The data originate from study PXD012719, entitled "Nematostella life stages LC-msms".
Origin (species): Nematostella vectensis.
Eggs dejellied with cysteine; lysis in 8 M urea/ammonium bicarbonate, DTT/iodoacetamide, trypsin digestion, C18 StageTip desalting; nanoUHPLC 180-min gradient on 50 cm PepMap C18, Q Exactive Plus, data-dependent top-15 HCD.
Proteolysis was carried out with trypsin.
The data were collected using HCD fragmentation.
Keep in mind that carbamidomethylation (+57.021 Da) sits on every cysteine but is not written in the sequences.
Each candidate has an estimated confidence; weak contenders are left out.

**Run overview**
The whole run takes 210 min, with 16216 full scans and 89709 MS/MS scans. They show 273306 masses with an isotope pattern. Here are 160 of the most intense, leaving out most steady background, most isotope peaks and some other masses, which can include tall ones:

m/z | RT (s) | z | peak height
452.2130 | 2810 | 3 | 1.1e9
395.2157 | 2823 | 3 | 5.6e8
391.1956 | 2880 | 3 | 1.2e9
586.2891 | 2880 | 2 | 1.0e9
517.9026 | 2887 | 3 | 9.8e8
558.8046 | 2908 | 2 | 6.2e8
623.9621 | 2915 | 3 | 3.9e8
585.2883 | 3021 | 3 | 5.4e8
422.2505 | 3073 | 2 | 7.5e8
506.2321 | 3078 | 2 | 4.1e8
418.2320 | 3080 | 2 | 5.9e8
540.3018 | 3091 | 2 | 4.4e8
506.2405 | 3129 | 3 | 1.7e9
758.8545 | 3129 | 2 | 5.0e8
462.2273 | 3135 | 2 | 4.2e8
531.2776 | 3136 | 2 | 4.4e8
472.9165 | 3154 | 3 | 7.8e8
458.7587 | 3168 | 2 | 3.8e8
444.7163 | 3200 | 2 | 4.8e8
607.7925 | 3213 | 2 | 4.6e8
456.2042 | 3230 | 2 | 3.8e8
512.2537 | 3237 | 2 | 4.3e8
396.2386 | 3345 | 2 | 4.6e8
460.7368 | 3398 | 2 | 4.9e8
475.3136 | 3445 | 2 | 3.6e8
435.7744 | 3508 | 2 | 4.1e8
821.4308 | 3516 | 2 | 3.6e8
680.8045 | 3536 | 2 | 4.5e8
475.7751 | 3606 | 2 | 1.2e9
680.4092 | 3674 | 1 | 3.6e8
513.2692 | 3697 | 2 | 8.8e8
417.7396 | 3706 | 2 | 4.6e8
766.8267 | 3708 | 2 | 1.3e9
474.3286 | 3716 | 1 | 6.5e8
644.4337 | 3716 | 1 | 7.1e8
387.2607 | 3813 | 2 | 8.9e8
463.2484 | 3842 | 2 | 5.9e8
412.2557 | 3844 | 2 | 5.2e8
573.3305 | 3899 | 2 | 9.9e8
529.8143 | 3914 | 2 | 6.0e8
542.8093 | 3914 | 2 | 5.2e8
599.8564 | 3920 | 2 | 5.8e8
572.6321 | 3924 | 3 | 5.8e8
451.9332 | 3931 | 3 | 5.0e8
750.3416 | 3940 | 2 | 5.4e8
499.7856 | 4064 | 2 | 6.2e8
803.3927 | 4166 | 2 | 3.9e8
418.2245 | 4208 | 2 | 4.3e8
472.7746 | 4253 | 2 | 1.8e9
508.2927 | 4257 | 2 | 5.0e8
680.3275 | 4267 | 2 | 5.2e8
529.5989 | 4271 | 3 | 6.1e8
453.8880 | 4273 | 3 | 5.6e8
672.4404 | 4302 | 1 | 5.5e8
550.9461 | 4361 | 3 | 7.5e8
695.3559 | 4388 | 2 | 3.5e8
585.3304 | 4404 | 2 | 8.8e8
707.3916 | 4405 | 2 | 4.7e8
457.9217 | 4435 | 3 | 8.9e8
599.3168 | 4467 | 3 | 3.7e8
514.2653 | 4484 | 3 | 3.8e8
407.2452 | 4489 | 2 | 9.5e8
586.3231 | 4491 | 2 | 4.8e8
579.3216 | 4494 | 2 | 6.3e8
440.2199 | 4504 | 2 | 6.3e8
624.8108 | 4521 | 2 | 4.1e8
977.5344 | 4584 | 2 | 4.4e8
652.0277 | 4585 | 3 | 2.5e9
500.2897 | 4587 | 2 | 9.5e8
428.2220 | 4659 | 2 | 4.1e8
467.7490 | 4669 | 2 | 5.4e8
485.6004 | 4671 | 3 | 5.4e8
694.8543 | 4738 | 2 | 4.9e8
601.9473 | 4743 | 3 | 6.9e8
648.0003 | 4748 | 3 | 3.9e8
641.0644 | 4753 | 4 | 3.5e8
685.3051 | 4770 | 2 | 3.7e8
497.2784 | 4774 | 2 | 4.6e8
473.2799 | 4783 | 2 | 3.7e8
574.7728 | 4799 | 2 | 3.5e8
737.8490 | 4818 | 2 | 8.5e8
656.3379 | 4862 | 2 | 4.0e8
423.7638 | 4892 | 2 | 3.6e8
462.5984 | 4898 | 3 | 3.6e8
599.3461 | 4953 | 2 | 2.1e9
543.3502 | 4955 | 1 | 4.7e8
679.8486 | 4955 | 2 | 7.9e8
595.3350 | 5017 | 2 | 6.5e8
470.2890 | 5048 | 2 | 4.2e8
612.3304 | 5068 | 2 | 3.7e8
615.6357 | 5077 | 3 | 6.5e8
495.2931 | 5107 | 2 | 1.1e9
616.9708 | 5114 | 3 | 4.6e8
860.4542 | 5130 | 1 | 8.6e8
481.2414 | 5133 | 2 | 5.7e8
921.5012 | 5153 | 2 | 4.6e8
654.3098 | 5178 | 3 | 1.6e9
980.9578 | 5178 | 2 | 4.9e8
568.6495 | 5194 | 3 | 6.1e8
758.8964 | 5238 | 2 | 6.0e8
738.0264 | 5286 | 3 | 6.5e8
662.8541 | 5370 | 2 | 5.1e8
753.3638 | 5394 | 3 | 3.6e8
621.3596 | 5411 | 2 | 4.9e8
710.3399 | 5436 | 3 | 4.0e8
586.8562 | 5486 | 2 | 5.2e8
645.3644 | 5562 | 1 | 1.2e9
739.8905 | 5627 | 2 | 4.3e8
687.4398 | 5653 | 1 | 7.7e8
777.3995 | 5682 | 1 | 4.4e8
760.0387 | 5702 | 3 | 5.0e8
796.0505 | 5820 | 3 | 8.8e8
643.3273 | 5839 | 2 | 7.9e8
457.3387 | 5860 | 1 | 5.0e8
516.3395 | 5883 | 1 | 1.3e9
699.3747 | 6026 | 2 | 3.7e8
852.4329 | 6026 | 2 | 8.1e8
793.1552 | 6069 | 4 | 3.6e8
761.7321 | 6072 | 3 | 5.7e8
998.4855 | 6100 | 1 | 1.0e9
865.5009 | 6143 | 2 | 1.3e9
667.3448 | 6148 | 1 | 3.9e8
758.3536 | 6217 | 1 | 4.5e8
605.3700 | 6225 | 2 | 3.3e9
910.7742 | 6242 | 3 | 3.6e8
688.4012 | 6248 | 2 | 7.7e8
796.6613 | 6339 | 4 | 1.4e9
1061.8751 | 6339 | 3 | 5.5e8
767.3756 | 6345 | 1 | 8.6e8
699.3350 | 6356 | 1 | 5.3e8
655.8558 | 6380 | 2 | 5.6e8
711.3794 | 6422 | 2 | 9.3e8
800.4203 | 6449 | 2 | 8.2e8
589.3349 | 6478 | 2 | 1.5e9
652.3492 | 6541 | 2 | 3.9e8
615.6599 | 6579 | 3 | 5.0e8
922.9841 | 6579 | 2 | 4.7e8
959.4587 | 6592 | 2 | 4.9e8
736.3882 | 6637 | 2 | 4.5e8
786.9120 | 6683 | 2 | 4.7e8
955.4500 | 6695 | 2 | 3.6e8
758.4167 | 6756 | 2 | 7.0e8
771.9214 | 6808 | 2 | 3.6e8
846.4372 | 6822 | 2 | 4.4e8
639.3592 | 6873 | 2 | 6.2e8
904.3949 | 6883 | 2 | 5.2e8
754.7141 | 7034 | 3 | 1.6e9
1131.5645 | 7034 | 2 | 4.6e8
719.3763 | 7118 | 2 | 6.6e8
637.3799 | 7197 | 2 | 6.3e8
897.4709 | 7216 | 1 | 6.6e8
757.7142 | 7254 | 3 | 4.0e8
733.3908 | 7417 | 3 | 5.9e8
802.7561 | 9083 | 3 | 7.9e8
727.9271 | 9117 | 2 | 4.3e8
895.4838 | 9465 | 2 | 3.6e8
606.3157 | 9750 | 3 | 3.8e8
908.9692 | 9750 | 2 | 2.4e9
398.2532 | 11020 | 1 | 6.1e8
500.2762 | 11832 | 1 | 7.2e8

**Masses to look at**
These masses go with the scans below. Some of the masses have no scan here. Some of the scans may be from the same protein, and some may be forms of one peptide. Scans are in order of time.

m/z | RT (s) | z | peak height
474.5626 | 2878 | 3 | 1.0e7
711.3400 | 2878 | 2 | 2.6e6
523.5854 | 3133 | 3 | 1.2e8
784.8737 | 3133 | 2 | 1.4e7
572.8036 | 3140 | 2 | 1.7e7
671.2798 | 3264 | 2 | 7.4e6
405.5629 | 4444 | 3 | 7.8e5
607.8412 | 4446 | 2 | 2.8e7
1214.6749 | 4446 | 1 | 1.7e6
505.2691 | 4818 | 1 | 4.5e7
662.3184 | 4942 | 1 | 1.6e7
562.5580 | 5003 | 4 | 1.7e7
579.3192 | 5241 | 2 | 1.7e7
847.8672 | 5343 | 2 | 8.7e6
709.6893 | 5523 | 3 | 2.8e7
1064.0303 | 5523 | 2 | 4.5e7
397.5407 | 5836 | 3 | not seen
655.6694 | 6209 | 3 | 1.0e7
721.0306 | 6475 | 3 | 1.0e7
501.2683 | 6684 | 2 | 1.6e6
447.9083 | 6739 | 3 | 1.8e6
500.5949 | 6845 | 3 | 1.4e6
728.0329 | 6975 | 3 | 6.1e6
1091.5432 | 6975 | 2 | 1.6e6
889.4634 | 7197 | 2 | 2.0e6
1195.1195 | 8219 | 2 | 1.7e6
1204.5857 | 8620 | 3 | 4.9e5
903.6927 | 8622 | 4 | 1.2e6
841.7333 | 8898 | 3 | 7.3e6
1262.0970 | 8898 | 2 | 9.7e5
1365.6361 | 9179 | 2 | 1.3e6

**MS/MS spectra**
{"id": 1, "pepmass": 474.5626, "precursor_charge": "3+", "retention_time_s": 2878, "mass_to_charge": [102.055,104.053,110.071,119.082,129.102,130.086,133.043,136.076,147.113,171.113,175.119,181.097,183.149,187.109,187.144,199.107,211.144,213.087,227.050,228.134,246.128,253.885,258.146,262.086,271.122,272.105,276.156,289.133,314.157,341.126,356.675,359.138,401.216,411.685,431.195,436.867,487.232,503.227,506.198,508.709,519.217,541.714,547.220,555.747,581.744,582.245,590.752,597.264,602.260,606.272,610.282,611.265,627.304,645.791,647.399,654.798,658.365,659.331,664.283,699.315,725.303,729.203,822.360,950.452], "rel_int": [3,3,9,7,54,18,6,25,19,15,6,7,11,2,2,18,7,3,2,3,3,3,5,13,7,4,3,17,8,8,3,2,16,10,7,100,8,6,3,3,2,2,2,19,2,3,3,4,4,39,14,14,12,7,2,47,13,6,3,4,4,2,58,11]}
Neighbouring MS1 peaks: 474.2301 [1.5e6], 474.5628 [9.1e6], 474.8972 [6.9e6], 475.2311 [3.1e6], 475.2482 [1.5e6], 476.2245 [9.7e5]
Peptide: LPTCKPDGNYEK
Assignment confidence: firm
Protein: Thyroglobulin type-1 domain-containing protein (NEMVEDRAFT_v1g113598, A7SCV6)
Peak identities: 436.867 y11 3+ | 822.360 y7 | 129.102 y1-H2O | 654.798 y11 2+ | 606.272 y10 2+ | 136.076 Imm-Y | 147.113 y1 | 555.747 y9 2+ | 130.086 y1-NH3 | 199.107 int. PT | 289.133 int. CK | 171.113 int. PT-CO | 610.282 y5 | 262.086 int. TC | 183.149 a2 | 950.452 y8 | 411.685 y7 2+ | 341.126 int. PTC-H2O | 487.232 int. PTCK | 645.791 y11-H2O 2+ | 211.144 b2 | 181.097 int. PT-H2O | 133.043 Imm-C(cam) | 258.146 y2-H2O | 699.315 int. PTCKPD | 725.303 y6 | 597.264 y10-H2O 2+ | 102.055 Imm-E | 276.156 y2 | 213.087 int. PD | 359.138 int. PTC

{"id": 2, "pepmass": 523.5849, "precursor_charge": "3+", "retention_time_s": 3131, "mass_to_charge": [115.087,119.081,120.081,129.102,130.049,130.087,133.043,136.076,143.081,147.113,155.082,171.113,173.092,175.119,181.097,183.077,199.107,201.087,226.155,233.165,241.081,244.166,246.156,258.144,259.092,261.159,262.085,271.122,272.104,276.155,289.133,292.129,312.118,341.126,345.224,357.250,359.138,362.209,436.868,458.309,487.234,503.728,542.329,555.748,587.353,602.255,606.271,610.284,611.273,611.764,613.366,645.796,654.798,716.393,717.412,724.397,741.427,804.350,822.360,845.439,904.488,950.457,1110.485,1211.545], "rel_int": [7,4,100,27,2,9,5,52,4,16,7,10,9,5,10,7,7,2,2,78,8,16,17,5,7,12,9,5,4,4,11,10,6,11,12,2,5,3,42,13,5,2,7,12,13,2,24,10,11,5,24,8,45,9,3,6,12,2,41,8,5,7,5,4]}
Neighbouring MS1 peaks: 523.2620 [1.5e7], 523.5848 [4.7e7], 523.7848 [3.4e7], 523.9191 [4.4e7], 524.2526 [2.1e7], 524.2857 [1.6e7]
Compared with scan 1, the neutral mass is about 147.07 Da heavier. The peaks in common include that scan's y2, y5, y7, y8, y9 2+, y10 2+, y11 2+ and y11 3+.
Peptide: FLPTCKPDGNYEK
Assignment confidence: firm
Protein: Thyroglobulin type-1 domain-containing protein (NEMVEDRAFT_v1g113598, A7SCV6)
Peak identities: 120.081 Imm-F | 233.165 a2 | 136.076 Imm-Y | 654.798 y11 2+ | 436.868 y11 3+ | 822.360 y7 | 129.102 y1-H2O | 606.271 y10 2+ | 147.113 y1 | 261.159 b2 | 555.748 y9 2+ | 289.133 int. CK | 341.126 int. PTC-H2O | 171.113 int. PT-CO | 610.284 y5 | 181.097 int. PT-H2O | 130.087 y1-NH3 | 262.085 int. TC | 645.796 y11-H2O 2+ | 950.457 y8 | 199.107 int. PT | 133.043 Imm-C(cam) | 1110.485 y9 | 258.144 y2-H2O | 359.138 int. PTC | 487.234 int. PTCK | 1211.545 y10 | 276.155 y2 | 226.155 int. KP | 804.350 y7-H2O

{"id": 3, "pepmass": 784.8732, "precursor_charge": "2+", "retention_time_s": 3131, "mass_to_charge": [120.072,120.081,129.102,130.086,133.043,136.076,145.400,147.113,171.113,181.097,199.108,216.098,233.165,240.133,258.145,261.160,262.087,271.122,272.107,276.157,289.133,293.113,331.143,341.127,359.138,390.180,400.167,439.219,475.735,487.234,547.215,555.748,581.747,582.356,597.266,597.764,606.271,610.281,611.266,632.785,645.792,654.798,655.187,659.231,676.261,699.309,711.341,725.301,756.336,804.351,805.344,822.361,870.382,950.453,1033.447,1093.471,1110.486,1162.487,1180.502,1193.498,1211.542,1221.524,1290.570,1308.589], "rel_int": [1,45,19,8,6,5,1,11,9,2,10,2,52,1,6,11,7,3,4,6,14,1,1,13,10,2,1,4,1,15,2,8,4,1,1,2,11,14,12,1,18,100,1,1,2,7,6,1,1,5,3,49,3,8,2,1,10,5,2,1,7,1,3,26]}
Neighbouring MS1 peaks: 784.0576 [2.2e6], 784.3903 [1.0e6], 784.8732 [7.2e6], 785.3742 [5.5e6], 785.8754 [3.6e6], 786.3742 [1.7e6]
Same neutral mass as scan 2, in a different charge state and at about the same time. The peaks in common include that scan's y5, y7, y8, y9, y9 2+, y10, y10 2+ and y11 2+.
Peptide: FLPTCKPDGNYEK
Assignment confidence: firm
Protein: Thyroglobulin type-1 domain-containing protein (NEMVEDRAFT_v1g113598, A7SCV6)
Peak identities: 654.798 y11 2+ | 233.165 a2 | 822.361 y7 | 120.081 Imm-F | 1308.589 y11 | 129.102 y1-H2O | 645.792 y11-H2O 2+ | 487.234 int. PTCK | 289.133 int. CK | 610.281 y5 | 341.127 int. PTC-H2O | 147.113 y1 | 261.160 b2 | 606.271 y10 2+ | 359.138 int. PTC | 1110.486 y9 | 199.108 int. PT | 171.113 int. PT-CO | 950.453 y8 | 130.086 y1-NH3 | 555.748 y9 2+ | 1211.542 y10 | 699.309 int. PTCKPD | 262.087 int. TC | 258.145 y2-H2O | 133.043 Imm-C(cam) | 711.341 y12 2+ | 276.157 y2 | 804.351 y7-H2O | 136.076 Imm-Y | 439.219 y3 | 805.344 y7-NH3 | 1290.570 y11-H2O | 597.764 y10-NH3 2+ | 676.261 int. PDGNYE | 181.097 int. PT-H2O | 547.215 int. PDGNY | 390.180 int. TCK | 597.266 y10-H2O 2+ | 1093.471 y9-NH3 | 293.113 int. YE | 475.735 y8 2+

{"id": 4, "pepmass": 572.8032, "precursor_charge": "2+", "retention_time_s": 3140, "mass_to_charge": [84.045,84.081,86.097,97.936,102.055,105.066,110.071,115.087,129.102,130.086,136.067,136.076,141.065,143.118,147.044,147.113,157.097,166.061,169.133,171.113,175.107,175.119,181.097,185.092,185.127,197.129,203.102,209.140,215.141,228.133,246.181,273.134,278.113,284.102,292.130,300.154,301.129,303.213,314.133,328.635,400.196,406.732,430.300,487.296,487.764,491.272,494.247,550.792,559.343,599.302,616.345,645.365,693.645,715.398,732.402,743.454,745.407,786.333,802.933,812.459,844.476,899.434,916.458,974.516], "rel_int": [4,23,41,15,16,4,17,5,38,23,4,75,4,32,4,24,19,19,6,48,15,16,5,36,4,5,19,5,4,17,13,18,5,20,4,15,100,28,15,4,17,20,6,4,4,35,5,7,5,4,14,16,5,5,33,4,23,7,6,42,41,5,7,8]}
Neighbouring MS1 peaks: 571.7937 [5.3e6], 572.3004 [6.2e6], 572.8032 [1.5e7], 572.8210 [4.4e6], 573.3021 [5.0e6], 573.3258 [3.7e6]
Peptide: YHVADEALVK
Assignment confidence: firm
Protein: Multifunctional fusion protein (NEMVEDRAFT_v1g186547, A7S7A5)
Peak identities: 301.129 b2 | 136.076 Imm-Y | 171.113 int. VA | 844.476 y8 | 86.097 Imm-L/I | 129.102 y1-H2O | 491.272 y9 2+ | 143.118 int. VA-CO | 147.113 y1 | 84.081 Imm-K-NH3 | 745.407 y7 | 130.086 y1-NH3 | 273.134 a2 | 110.071 Imm-H | 400.196 b3 | 102.055 Imm-E | 246.181 y2 | 786.333 b7 | 430.300 y4 | 559.343 y5 | 84.045 Imm-E-H2O | 185.127 int. AL

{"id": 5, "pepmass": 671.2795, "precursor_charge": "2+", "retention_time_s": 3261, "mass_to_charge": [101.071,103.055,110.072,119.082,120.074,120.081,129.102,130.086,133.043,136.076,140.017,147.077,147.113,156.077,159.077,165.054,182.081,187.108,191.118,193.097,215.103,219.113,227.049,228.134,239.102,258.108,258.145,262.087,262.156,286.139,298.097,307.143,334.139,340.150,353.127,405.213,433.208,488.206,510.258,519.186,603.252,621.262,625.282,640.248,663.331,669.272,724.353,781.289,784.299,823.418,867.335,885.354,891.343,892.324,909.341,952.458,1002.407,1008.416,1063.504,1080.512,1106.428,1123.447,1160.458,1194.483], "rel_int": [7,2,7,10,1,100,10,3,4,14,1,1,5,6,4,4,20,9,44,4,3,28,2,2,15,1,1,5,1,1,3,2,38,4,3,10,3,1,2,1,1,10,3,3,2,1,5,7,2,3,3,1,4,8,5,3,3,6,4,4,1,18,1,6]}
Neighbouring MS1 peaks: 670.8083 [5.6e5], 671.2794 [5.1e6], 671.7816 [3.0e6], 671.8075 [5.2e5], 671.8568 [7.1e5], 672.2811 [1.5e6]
Peptide: FADVQCHGSTGY
Assignment confidence: firm
Protein: Thyroglobulin type-1 domain-containing protein (NEMVEDRAFT_v1g113598, A7SCV6)
Peak identities: 120.081 Imm-F | 191.118 a2 | 334.139 b3 | 219.113 b2 | 182.081 y1 | 1123.447 y10 | 239.102 y2 | 136.076 Imm-Y | 621.262 y6 | 405.213 a4 | 187.108 int. DV-CO | 892.324 y8-NH3 | 781.289 y7 | 110.072 Imm-H | 101.071 Imm-Q | 1008.416 y9 | 1194.483 y11 | 133.043 Imm-C(cam) | 340.150 y3 | 891.343 y8-H2O | 159.077 int. TG | 215.103 int. DV | 298.097 int. CH | 1002.407 b9 | 433.208 b4 | 228.134 int. VQ | 1106.428 y10-NH3 | 603.252 y6-H2O | 286.139 int. ADV

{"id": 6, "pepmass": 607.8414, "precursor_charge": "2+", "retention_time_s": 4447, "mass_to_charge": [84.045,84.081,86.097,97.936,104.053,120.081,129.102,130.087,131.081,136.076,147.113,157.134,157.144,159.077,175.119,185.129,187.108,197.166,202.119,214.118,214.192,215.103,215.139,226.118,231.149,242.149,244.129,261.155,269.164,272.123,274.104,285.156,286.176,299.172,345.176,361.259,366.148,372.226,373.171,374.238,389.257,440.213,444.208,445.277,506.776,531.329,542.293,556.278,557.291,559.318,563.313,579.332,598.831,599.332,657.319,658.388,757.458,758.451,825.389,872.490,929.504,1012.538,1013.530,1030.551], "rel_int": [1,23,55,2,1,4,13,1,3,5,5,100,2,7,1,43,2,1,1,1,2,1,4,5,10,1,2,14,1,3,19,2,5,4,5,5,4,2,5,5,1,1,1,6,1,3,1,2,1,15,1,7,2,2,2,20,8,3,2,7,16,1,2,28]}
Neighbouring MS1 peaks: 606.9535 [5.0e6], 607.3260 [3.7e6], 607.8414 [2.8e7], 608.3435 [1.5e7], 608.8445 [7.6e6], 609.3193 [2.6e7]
Peptide: AITGDVVNALNK
Assignment confidence: firm
Protein: LIM domain-containing protein (NEMVEDRAFT_v1g160257, A7RLT9)
Peak identities: 157.134 a2 | 86.097 Imm-L/I | 185.129 b2 | 1030.551 y10 | 84.081 Imm-K-NH3 | 658.388 y6 | 274.104 int. TGD | 929.504 y9 | 559.318 y5 | 261.155 y2 | 129.102 y1-H2O | 757.458 y7 | 159.077 int. TG | 872.490 y8 | 445.277 y4 | 286.176 b3 | 374.238 y3 | 373.171 int. TGDV | 147.113 y1 | 299.172 int. NAL | 215.139 int. IT | 272.123 int. GDV | 131.081 int. TG-CO | 244.129 y2-NH3 | 599.332 precursor-NH3 2+ | 1013.530 y10-NH3 | 598.831 precursor-H2O 2+ | 187.108 int. DV-CO | 285.156 int. VNA | 440.213 b5-H2O | 506.776 y10-H2O 2+ | 130.087 y1-NH3 | 542.293 y5-NH3 | 563.313 y11-H2O 2+ | 557.291 b6 | 215.103 int. DV | 214.118 int. VN | 1012.538 y10-H2O

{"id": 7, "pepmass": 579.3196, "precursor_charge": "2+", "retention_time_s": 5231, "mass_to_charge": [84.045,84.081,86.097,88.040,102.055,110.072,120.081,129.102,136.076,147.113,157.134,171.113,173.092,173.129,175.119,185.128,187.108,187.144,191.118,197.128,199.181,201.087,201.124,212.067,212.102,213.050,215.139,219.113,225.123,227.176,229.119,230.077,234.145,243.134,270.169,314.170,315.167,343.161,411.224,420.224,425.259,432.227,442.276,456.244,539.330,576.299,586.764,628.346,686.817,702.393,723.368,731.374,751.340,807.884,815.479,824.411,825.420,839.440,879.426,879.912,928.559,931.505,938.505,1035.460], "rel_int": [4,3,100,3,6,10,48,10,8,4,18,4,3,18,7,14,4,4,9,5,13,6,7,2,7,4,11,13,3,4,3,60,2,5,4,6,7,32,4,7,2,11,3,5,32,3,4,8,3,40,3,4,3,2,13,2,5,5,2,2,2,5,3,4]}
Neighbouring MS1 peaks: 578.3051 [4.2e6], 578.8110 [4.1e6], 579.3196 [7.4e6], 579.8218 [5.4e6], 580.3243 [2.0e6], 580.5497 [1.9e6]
Peptide: DNLIYPPIGR
Assignment confidence: firm
Protein: Thyroglobulin type-1 domain-containing protein (NEMVEDRAFT_v1g113598, A7SCV6)
Peak identities: 86.097 Imm-L/I | 230.077 b2 | 702.393 y6 | 539.330 y5 | 343.161 b3 | 199.181 int. LI-CO | 815.479 y7 | 136.076 Imm-Y | 175.119 y1 | 315.167 a3 | 456.244 b4 | 227.176 int. LI | 270.169 y5 2+ | 171.113 int. IG | 213.050 b2-NH3 | 442.276 y4 | 88.040 a1 | 212.067 b2-H2O | 928.559 y8

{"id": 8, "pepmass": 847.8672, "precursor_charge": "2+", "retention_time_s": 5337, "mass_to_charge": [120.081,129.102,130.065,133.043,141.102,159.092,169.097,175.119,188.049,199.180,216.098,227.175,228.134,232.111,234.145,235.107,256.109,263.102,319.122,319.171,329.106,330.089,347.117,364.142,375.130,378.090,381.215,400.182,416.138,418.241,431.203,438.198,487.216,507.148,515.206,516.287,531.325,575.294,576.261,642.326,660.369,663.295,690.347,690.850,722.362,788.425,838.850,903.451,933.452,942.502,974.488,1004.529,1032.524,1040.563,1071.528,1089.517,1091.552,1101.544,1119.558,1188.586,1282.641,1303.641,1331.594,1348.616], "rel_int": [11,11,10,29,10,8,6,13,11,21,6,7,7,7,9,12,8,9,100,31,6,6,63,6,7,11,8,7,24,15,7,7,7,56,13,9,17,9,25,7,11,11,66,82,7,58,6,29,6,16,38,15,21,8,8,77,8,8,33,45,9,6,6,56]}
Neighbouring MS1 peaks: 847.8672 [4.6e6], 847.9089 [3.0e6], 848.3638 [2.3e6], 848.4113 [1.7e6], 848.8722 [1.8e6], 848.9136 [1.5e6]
Peptide: CWCVDADGAELVGSR
Assignment confidence: firm
Protein: Thyroglobulin type-1 domain-containing protein (NEMVEDRAFT_v1g113598, A7SCV6)
Peak identities: 319.122 a2 | 1089.517 y11 | 347.117 b2 | 788.425 y8 | 1348.616 y13 | 507.148 b3 | 1188.586 y12 | 974.488 y10 | 319.171 y3 | 903.451 y9 | 133.043 a1 | 531.325 y5 | 418.241 y4 | 175.119 y1 | 660.369 y6 | 159.092 Imm-W | 1331.594 y13-NH3 | 329.106 b2-H2O

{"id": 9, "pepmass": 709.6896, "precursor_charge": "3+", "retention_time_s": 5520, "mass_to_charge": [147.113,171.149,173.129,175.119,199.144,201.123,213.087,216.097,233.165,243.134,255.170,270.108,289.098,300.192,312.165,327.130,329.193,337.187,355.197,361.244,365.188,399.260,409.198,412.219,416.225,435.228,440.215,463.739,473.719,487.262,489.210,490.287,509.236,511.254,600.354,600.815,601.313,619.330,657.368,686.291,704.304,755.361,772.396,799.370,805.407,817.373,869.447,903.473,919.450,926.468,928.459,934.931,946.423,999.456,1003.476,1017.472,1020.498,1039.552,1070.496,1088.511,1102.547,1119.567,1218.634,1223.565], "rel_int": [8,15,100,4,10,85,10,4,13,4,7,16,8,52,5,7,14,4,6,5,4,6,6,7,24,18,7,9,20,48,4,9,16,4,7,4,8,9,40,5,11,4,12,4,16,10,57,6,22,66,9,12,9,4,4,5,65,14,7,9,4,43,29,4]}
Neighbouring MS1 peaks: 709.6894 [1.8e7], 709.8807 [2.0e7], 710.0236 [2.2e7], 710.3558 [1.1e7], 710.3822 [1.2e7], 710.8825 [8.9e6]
Peptide: TVCQSQLEAALGPDGIASPGR
Assignment confidence: firm
Protein: Thyroglobulin type-1 domain-containing protein (NEMVEDRAFT_v1g113598, A7SCV6)
Peak identities: 173.129 a2 | 201.123 b2 | 926.468 y10 | 869.447 y9 | 487.262 y5 | 657.368 y7 | 416.225 y4 | 435.228 y9 2+ | 270.108 int. GPD | 329.193 y3 | 1039.552 y11 | 772.396 y8 | 704.304 b6 | 213.087 int. PD | 1088.511 b10 | 463.739 y10 2+ | 946.423 b8 | 289.098 int. CQ | 1070.496 b10-H2O | 327.130 int. GPDG | 686.291 b6-H2O | 1017.472 b9 | 312.165 y3-NH3 | 799.370 b7-H2O | 999.456 b9-H2O | 489.210 b4 | 175.119 y1 | 216.097 int. QS | 755.361 y8-NH3 | 243.134 int. LE

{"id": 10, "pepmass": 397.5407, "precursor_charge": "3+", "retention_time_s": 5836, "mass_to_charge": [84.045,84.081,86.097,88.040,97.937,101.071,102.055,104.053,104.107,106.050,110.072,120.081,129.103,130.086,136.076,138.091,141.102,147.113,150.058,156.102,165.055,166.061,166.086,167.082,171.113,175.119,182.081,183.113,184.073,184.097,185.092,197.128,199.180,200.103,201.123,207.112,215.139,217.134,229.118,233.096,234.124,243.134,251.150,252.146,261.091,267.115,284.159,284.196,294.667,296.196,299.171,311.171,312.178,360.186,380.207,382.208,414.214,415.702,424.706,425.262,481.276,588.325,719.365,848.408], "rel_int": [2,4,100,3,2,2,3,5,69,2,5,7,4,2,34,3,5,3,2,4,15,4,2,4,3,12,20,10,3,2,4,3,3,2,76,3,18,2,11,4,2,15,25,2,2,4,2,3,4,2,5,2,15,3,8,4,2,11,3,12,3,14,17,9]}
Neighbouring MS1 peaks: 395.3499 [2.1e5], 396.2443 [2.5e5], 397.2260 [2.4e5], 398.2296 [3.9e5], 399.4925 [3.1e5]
Peptide: DLIEMYLHR picked at isotope +1
Assignment confidence: firm
Protein: Translation machinery-associated protein 16 (NEMVEDRAFT_v1g246556, A7SPD8)
Peak identities: 86.097 Imm-L/I | 201.123 a2 | 136.076 Imm-Y | 251.150 int. LH | 215.139 int. IE-CO | 719.365 y5 | 243.134 int. IE | 312.178 y2 | 588.325 y4 | 175.119 y1 | 425.262 y3 | 229.118 b2 | 415.702 y6-H2O 2+ | 848.408 y6 | 110.072 Imm-H | 104.053 Imm-M | 294.667 y4 2+ | 233.096 int. EM-CO | 102.055 Imm-E | 88.040 a1 | 360.186 y5 2+ | 424.706 y6 2+ | 261.091 int. EM | 84.045 Imm-E-H2O | 414.214 int. YLH

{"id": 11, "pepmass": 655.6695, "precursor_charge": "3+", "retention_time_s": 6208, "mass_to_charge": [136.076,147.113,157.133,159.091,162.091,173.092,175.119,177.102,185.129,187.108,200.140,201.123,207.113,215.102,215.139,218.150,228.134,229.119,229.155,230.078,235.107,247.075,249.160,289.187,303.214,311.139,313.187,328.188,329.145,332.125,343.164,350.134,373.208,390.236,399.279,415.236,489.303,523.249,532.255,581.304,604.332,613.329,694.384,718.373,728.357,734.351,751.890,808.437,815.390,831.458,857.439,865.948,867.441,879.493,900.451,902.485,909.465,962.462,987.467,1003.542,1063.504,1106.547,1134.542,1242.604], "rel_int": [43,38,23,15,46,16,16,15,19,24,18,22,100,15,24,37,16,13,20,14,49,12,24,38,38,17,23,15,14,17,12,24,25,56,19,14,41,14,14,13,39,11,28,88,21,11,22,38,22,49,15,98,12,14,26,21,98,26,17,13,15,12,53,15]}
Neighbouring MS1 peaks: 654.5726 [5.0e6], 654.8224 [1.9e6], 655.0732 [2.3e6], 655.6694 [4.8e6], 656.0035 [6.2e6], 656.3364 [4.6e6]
Peptide: FSDLDRLDTALNDVTAAK
Assignment confidence: firm
Protein: Dolichyl-phosphate beta-glucosyltransferase (NEMVEDRAFT_v1g234255, A7RNC0)
Peak identities: 207.113 a2 | 909.465 y17 2+ | 865.948 y16 2+ | 718.373 y7 | 390.236 y4 | 1134.542 b10 | 235.107 b2 | 831.458 y8 | 489.303 y5 | 604.332 y6 | 147.113 y1 | 289.187 y3 | 808.437 y15 2+ | 218.150 y2 | 694.384 y13 2+ | 962.462 b8 | 373.208 y4-NH3 | 350.134 b3 | 187.108 y4-NH3 2+ | 157.133 int. AL-CO | 751.890 y14 2+ | 201.123 y2-NH3 | 902.485 y9 | 185.129 int. AL | 200.140 y2-H2O | 332.125 b3-H2O | 173.092 int. TA | 228.134 int. LN | 215.102 int. DV | 857.439 y16-NH3 2+ | 1063.504 b9 | 532.255 b9 2+ | 523.249 b9-H2O 2+ | 230.078 int. ND | 329.145 int. NDV | 1003.542 y10 | 229.119 int. DL | 343.164 int. LND | 1106.547 a10 | 734.351 b6

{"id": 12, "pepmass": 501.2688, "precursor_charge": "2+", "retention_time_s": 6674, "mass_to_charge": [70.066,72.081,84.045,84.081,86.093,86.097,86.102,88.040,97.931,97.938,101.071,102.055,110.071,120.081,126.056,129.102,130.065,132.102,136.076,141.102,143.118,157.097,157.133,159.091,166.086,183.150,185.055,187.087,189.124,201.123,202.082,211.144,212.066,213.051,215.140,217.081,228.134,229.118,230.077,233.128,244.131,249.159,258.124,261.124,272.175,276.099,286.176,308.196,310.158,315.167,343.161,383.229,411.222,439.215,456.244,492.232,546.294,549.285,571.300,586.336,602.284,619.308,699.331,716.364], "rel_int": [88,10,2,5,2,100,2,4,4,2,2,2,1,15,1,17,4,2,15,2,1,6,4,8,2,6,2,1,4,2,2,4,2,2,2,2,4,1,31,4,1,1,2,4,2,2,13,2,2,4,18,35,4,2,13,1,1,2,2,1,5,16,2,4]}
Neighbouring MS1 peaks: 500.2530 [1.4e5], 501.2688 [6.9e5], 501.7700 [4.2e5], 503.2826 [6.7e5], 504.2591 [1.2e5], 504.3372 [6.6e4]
Relative to scan 7, this peptide measures about 156.10 Da lighter. Shared peaks include that scan's b2, b3 and b4. Moved by the same mass: scan 7's y4 to 286.176 (y3 here), y5 to 383.229 (y4 here), y6 to 546.294 (y5 here).
Peptide: DNLIYPPIG
Assignment confidence: firm
Protein: Thyroglobulin type-1 domain-containing protein (NEMVEDRAFT_v1g113598, A7SCV6)
Peak identities: 86.097 Imm-L/I | 70.066 Imm-P | 383.229 y4 | 230.077 b2 | 343.161 b3 | 619.308 b5 | 136.076 Imm-Y | 286.176 y3 | 456.244 b4 | 183.150 int. PI-CO | 602.284 b5-NH3 | 233.128 int. YP-CO | 315.167 a3 | 716.364 b6 | 211.144 int. PI | 88.040 a1 | 189.124 y2 | 261.124 int. YP | 228.134 int. NL | 699.331 b6-NH3 | 308.196 int. PPI | 202.082 a2 | 213.051 b2-NH3 | 439.215 b4-NH3 | 212.066 b2-H2O | 546.294 y5

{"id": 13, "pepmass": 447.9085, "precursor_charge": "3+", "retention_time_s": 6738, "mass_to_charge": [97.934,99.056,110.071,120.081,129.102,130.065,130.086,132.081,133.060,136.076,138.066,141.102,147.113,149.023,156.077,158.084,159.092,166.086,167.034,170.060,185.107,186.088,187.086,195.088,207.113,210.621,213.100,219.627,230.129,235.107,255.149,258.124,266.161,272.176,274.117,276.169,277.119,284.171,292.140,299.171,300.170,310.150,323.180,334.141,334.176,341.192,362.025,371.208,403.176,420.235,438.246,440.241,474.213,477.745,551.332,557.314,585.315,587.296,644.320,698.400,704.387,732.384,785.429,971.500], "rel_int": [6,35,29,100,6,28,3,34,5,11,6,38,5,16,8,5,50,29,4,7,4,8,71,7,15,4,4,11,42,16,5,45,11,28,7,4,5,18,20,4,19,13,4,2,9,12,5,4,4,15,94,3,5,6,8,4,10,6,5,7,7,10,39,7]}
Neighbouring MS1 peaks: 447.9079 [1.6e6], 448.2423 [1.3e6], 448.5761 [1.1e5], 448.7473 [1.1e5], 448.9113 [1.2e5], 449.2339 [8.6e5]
Peptide: no peptide assigned

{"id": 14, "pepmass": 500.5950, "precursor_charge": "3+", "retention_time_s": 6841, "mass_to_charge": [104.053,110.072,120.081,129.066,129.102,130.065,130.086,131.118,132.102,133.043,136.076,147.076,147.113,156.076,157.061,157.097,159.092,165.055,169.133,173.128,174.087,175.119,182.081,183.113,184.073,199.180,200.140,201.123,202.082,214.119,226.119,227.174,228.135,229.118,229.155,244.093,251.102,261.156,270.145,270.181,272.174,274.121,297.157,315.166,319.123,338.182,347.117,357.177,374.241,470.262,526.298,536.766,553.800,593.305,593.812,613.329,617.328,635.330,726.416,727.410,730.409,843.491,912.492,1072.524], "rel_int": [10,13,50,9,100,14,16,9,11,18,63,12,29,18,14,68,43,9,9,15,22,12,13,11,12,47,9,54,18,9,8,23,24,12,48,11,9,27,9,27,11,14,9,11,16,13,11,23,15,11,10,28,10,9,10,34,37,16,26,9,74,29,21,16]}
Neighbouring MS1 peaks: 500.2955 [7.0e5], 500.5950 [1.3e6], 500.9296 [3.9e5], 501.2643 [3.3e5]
Peptide: NSLLCWLSHLEK
Assignment confidence: firm
Protein: SAM domain-containing protein (NEMVEDRAFT_v1g83407, A7RJ95)
Peak identities: 129.102 y1-H2O | 159.092 Imm-W | 613.329 y5 | 147.113 y1 | 536.766 y8 2+ | 726.416 y6 | 174.087 a2 | 912.492 y7 | 202.082 b2 | 133.043 Imm-C(cam) | 130.086 y1-NH3 | 1072.524 y8 | 110.072 Imm-H | 338.182 int. LSH | 184.073 b2-H2O | 315.166 b3 | 593.812 y9 2+ M+1 | 526.298 y4 | 297.157 b3-H2O | 593.305 y9 2+

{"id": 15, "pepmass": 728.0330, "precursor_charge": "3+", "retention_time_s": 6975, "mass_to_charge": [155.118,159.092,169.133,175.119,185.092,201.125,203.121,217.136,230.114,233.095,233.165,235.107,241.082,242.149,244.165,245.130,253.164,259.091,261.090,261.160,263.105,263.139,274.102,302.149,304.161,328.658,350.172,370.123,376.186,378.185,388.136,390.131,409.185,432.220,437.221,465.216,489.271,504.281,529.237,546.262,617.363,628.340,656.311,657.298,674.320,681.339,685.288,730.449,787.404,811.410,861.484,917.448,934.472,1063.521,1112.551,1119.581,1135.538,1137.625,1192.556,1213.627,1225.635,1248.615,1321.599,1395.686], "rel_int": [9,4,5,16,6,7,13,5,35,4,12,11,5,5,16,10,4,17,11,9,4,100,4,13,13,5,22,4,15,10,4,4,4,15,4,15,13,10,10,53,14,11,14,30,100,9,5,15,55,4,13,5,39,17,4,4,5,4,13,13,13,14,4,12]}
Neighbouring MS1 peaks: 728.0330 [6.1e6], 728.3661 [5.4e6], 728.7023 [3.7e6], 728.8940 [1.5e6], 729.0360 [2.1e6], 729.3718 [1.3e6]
Peptide: IKDFLLMEEEFIQNQER
Assignment confidence: firm
Protein: 26S proteasome regulatory subunit 4 (NEMVEDRAFT_v1g176351, A7T284)
Peak identities: 674.320 y5 | 787.404 y6 | 546.262 y4 | 934.472 y7 | 657.298 y5-NH3 | 259.091 int. EE | 1063.521 y8 | 175.119 y1 | 432.220 y3 | 376.186 int. DFL | 730.449 b6 | 656.311 y5-H2O | 617.363 b5 | 1248.615 b10 | 489.271 int. DFLL | 1192.556 y9 | 861.484 b7 | 304.161 y2 | 1395.686 b11 | 233.165 int. FL-CO | 261.090 int. ME | 245.130 int. LM | 529.237 y4-NH3 | 504.281 b4 | 261.160 int. FL | 241.082 int. EE-H2O | 217.136 int. LM-CO | 242.149 int. IQ | 917.448 y7-NH3 | 328.658 y5-H2O 2+ | 370.123 int. EEE-H2O | 1321.599 y10 | 1119.581 b9 | 388.136 int. EEE | 390.131 int. MEE | 233.095 int. ME-CO

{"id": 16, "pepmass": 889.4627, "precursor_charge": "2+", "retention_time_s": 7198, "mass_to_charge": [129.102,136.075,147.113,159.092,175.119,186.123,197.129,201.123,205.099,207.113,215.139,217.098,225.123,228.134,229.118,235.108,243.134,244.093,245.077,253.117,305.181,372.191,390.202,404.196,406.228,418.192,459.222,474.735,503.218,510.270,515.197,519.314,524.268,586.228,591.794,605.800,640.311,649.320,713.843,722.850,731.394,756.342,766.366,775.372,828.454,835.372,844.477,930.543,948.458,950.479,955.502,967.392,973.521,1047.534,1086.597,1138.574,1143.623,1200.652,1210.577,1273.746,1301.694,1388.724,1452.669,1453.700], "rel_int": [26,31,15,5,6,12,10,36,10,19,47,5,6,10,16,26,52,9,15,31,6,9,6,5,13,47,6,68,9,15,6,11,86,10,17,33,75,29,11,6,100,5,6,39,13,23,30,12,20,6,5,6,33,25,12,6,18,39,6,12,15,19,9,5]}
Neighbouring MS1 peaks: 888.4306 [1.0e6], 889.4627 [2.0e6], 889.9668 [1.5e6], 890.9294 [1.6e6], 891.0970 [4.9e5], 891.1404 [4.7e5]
Peptide: ELFSTGGLEIPDLTSAK
Assignment confidence: firm
Protein: Translation machinery-associated protein 16 (NEMVEDRAFT_v1g246556, A7SPD8)
Peak identities: 731.394 y7 | 243.134 b2 | 215.139 a2 | 1200.652 y12 | 201.123 y2-NH3 | 973.521 y9 | 844.477 y8 | 129.102 y1-H2O | 1047.534 b10 | 1388.724 y14 | 1143.623 y11 | 147.113 y1 | 1301.694 y13 | 406.228 y4 | 1086.597 y10 | 519.314 y5 | 228.134 int. GGL | 372.191 b3-H2O | 390.202 b3 | 459.222 b4-H2O | 305.181 y3 | 225.123 b2-H2O | 955.502 y9-H2O

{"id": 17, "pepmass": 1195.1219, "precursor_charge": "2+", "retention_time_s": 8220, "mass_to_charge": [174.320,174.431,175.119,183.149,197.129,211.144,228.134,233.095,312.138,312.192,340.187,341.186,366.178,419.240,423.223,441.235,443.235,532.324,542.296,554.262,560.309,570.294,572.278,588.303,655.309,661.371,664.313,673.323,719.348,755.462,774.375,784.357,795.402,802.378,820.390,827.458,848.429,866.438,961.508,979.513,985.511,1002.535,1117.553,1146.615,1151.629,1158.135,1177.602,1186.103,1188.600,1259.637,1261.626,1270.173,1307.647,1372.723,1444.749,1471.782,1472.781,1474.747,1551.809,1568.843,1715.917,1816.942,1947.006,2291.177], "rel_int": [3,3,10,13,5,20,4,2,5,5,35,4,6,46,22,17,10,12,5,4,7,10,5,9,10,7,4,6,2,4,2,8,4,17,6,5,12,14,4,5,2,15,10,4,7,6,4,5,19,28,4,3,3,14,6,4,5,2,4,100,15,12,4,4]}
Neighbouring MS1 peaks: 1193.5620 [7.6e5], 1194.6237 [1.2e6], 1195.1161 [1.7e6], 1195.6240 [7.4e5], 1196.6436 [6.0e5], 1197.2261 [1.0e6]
Peptide: MTPLETFPVLAADQNVEIPFR picked at isotope +1
Assignment confidence: firm
Protein: beta-N-acetylhexosaminidase (NEMVEDRAFT_v1g241973, A7S0E8)
Peak identities: 1568.843 y14 | 419.240 y3 | 340.187 int. PLE | 1259.637 y11 | 211.144 int. PL | 1188.600 y10 | 802.378 b7-H2O | 441.235 int. TPLE | 1715.917 y15 | 1002.535 y8 | 1372.723 y12 | 183.149 int. PL-CO | 532.324 y4 | 1816.942 y16 | 175.119 y1 | 443.235 b4 | 1117.553 y9 | 655.309 b6-H2O | 588.303 int. PLETF | 661.371 y5 | 820.390 b7 | 673.323 b6 | 197.129 int. PV | 312.192 int. TPL | 1472.781 y13 M+1 | 1186.103 precursor-NH3 2+ | 312.138 b3-H2O | 572.278 b5 | 1551.809 y14-NH3 | 554.262 b5-H2O | 1471.782 y13 | 233.095 b2 | 985.511 y8-NH3

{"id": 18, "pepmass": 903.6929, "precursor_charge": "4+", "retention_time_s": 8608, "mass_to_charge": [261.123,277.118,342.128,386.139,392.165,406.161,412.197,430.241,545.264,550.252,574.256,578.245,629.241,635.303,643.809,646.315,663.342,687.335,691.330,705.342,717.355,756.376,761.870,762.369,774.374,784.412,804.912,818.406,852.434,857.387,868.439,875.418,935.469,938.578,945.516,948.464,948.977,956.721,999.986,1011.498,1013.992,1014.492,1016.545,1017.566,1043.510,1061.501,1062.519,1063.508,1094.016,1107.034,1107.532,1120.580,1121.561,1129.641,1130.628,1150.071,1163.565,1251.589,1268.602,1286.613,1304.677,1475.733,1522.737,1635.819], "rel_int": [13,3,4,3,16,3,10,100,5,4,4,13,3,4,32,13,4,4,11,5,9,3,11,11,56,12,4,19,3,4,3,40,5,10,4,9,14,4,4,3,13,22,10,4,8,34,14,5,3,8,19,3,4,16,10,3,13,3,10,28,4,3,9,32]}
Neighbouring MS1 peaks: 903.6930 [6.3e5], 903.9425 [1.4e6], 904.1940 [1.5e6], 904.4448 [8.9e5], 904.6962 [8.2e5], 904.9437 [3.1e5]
Peptide: SVFEELFPGHHELIPYMWLPQWTGATDPSAR
Assignment confidence: good
Protein: Asparagine synthetase [glutamine-hydrolyzing] (NEMVEDRAFT_v1g163815, A7RXD3)
Peak identities: 430.241 y4 | 774.374 y8 | 875.418 y9 | 1061.501 y10 | 1635.819 b14 | 643.809 y12 2+ | 1286.613 y12 | 1014.492 b17 2+ M+1 | 818.406 b14 2+ | 1107.532 b18 2+ M+1 | 392.165 int. PYM | 1163.565 b19 2+ | 261.123 int. PY | 1013.992 b17 2+ | 646.315 y6 | 578.245 int. PYMW | 762.369 b13 2+ M+1 | 691.330 int. PYMWL | 761.870 b13 2+ | 412.197 int. PQW | 1268.602 y12-H2O | 948.464 b16 2+ | 1522.737 b13 | 717.355 y7 | 1107.034 b18 2+ | 705.342 b6 | 545.264 y5 | 635.303 y12-NH3 2+ | 687.335 b6-H2O | 574.256 b5-H2O | 406.161 int. FEE | 756.376 y8-H2O | 277.118 int. FE

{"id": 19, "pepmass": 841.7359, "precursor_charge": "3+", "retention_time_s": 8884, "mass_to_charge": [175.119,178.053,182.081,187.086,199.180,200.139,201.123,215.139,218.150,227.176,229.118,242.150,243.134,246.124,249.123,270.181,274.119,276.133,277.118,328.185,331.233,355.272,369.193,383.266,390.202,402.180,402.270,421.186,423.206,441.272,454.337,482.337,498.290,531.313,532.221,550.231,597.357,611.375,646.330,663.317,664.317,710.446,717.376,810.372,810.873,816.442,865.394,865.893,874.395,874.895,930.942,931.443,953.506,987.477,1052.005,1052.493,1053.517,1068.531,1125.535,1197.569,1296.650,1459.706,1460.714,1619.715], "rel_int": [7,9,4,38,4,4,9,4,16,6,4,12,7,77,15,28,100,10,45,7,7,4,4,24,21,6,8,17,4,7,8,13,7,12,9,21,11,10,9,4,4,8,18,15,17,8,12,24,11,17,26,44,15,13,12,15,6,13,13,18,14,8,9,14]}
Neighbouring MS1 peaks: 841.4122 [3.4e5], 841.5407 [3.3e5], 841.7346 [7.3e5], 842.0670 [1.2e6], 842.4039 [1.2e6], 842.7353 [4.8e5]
Peptide: SWFEILQCYVEDHVADEALAK
Assignment confidence: firm
Protein: Asparagine synthetase [glutamine-hydrolyzing] (NEMVEDRAFT_v1g163815, A7RXD3)
Peak identities: 274.119 b2 | 246.124 a2 | 277.118 int. FE | 931.443 y16 2+ M+1 | 930.942 y16 2+ | 865.893 y15-NH3 2+ | 390.202 int. FEI | 550.231 b4 | 1197.569 y11 | 717.376 y7 | 810.873 y14 2+ M+1 | 874.895 y15 2+ M+1 | 421.186 b3 | 218.150 y2 | 249.123 int. FE-CO | 810.372 y14 2+ | 953.506 y9 | 1296.650 y12 | 1619.715 y14 | 987.477 y17 2+ | 1125.535 y19 2+ | 1068.531 y10 | 865.394 y15-H2O 2+ | 531.313 y5 | 242.150 int. LQ | 1052.005 y18 2+ | 874.395 y15 2+ | 201.123 y2-NH3 | 1460.714 y13 M+1 | 532.221 b4-H2O | 646.330 y6 | 1459.706 y13 | 816.442 y8 | 402.270 y4 | 331.233 y3 | 243.134 int. EI | 227.176 int. IL | 402.180 int. LQC | 215.139 int. EI-CO | 199.180 int. IL-CO | 229.118 int. VE | 200.139 y2-H2O | 663.317 b5

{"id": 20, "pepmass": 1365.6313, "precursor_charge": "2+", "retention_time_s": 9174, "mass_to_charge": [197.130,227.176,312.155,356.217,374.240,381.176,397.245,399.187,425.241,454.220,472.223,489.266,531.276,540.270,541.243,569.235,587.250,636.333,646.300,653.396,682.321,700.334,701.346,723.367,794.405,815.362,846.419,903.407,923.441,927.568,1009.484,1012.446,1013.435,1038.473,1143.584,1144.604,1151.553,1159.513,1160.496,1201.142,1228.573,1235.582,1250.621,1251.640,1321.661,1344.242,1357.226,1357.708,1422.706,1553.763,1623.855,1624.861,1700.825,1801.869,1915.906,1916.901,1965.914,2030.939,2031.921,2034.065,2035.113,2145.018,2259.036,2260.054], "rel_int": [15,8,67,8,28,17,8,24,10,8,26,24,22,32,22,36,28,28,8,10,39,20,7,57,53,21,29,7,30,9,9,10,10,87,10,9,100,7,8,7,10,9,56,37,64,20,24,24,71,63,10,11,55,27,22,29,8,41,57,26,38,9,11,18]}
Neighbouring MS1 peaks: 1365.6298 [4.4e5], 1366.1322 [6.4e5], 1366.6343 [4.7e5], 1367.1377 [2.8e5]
Peptide: MGSPVDIDNTFMTAVIDEASFDNIK
Assignment confidence: firm
Protein: Multifunctional fusion protein (NEMVEDRAFT_v1g186547, A7S7A5)
Peak identities: 1151.553 y10 | 1038.473 y9 | 1422.706 y13 | 312.155 int. PVD | 1321.661 y12 | 1553.763 y14 | 723.367 y6 | 1250.621 y11 | 1700.825 y15 | 794.405 y7 | 2030.939 y18 | 682.321 b7-H2O | 569.235 b6-H2O | 540.270 int. PVDID | 923.441 y8 | 1916.901 y17 M+1 | 636.333 y5 | 587.250 b6 | 374.240 y3 | 1801.869 y16 | 472.223 b5 | 489.266 y4 | 399.187 int. SPVD | 1915.906 y17 | 815.362 b8 | 700.334 b7 | 2260.054 y20 M+1 | 197.130 int. PV | 2259.036 y20 | 425.241 int. PVDI | 1013.435 b10-NH3 | 1012.446 b10-H2O | 1160.496 b11-NH3 | 1159.513 b11-H2O

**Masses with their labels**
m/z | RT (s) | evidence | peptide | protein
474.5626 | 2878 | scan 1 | LPTCKPDGNYEK | Thyroglobulin type-1 domain-containing protein (A7SCV6)
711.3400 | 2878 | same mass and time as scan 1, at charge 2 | LPTCKPDGNYEK | Thyroglobulin type-1 domain-containing protein (A7SCV6)
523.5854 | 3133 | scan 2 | FLPTCKPDGNYEK | Thyroglobulin type-1 domain-containing protein (A7SCV6)
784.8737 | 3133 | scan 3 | FLPTCKPDGNYEK | Thyroglobulin type-1 domain-containing protein (A7SCV6)
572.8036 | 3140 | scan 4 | YHVADEALVK | Multifunctional fusion protein (A7S7A5)
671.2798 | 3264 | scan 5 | FADVQCHGSTGY | Thyroglobulin type-1 domain-containing protein (A7SCV6)
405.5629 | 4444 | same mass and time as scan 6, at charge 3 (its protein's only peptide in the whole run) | AITGDVVNALNK | LIM domain-containing protein (A7RLT9) (rests on one peptide)
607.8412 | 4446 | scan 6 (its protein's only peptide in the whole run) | AITGDVVNALNK | LIM domain-containing protein (A7RLT9) (rests on one peptide)
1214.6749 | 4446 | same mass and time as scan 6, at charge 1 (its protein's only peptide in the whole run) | AITGDVVNALNK | LIM domain-containing protein (A7RLT9) (rests on one peptide)
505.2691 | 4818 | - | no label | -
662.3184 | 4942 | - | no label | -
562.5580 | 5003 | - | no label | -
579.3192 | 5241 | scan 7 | DNLIYPPIGR | Thyroglobulin type-1 domain-containing protein (A7SCV6)
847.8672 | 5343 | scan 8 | CWCVDADGAELVGSR | Thyroglobulin type-1 domain-containing protein (A7SCV6)
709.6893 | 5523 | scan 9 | TVCQSQLEAALGPDGIASPGR | Thyroglobulin type-1 domain-containing protein (A7SCV6)
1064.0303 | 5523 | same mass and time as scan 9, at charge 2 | TVCQSQLEAALGPDGIASPGR | Thyroglobulin type-1 domain-containing protein (A7SCV6)
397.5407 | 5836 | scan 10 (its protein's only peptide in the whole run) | DLIEMYLHR picked at isotope +1 | Translation machinery-associated protein 16 (A7SPD8) (rests on one peptide)
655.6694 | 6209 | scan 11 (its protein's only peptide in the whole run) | FSDLDRLDTALNDVTAAK | Dolichyl-phosphate beta-glucosyltransferase (A7RNC0) (rests on one peptide)
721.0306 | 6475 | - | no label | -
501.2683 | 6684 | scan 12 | DNLIYPPIG | Thyroglobulin type-1 domain-containing protein (A7SCV6)
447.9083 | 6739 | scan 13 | no label | -
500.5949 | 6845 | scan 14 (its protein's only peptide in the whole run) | NSLLCWLSHLEK | SAM domain-containing protein (A7RJ95) (rests on one peptide)
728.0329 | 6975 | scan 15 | IKDFLLMEEEFIQNQER | 26S proteasome regulatory subunit 4 (A7T284)
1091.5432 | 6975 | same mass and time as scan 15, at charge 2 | IKDFLLMEEEFIQNQER | 26S proteasome regulatory subunit 4 (A7T284)
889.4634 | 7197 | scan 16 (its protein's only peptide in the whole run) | ELFSTGGLEIPDLTSAK | Translation machinery-associated protein 16 (A7SPD8) (rests on one peptide)
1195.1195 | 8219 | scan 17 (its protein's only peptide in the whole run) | MTPLETFPVLAADQNVEIPFR picked at isotope +1 | beta-N-acetylhexosaminidase (A7S0E8) (rests on one peptide)
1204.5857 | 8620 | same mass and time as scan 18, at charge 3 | SVFEELFPGHHELIPYMWLPQWTGATDPSAR | Asparagine synthetase [glutamine-hydrolyzing] (A7RXD3)
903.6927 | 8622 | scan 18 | SVFEELFPGHHELIPYMWLPQWTGATDPSAR | Asparagine synthetase [glutamine-hydrolyzing] (A7RXD3)
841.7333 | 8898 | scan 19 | SWFEILQCYVEDHVADEALAK | Asparagine synthetase [glutamine-hydrolyzing] (A7RXD3)
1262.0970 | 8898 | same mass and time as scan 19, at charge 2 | SWFEILQCYVEDHVADEALAK | Asparagine synthetase [glutamine-hydrolyzing] (A7RXD3)
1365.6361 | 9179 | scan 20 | MGSPVDIDNTFMTAVIDEASFDNIK | Multifunctional fusion protein (A7S7A5)

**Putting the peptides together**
- Scans 1, 2, 3, 5, 7, 8, 9 and 12: 7 peptides of Thyroglobulin type-1 domain-containing protein (NEMVEDRAFT_v1g113598, A7SCV6). These scans cover residues 55-75, 86-97, 134-156 and 166-180 of its 194 residues.
- Scans 4 and 20: 2 peptides of Multifunctional fusion protein (NEMVEDRAFT_v1g186547, A7S7A5). These scans cover residues 83-92 and 367-391 of its 553 residues.
- Scans 10 and 16: 2 peptides of Translation machinery-associated protein 16 (NEMVEDRAFT_v1g246556, A7SPD8). These scans cover residues 118-126 and 164-180 of its 229 residues.
- Scans 18 and 19: 2 peptides of Asparagine synthetase [glutamine-hydrolyzing] (NEMVEDRAFT_v1g163815, A7RXD3). These scans cover residues 479-499 and 519-549 of its 555 residues.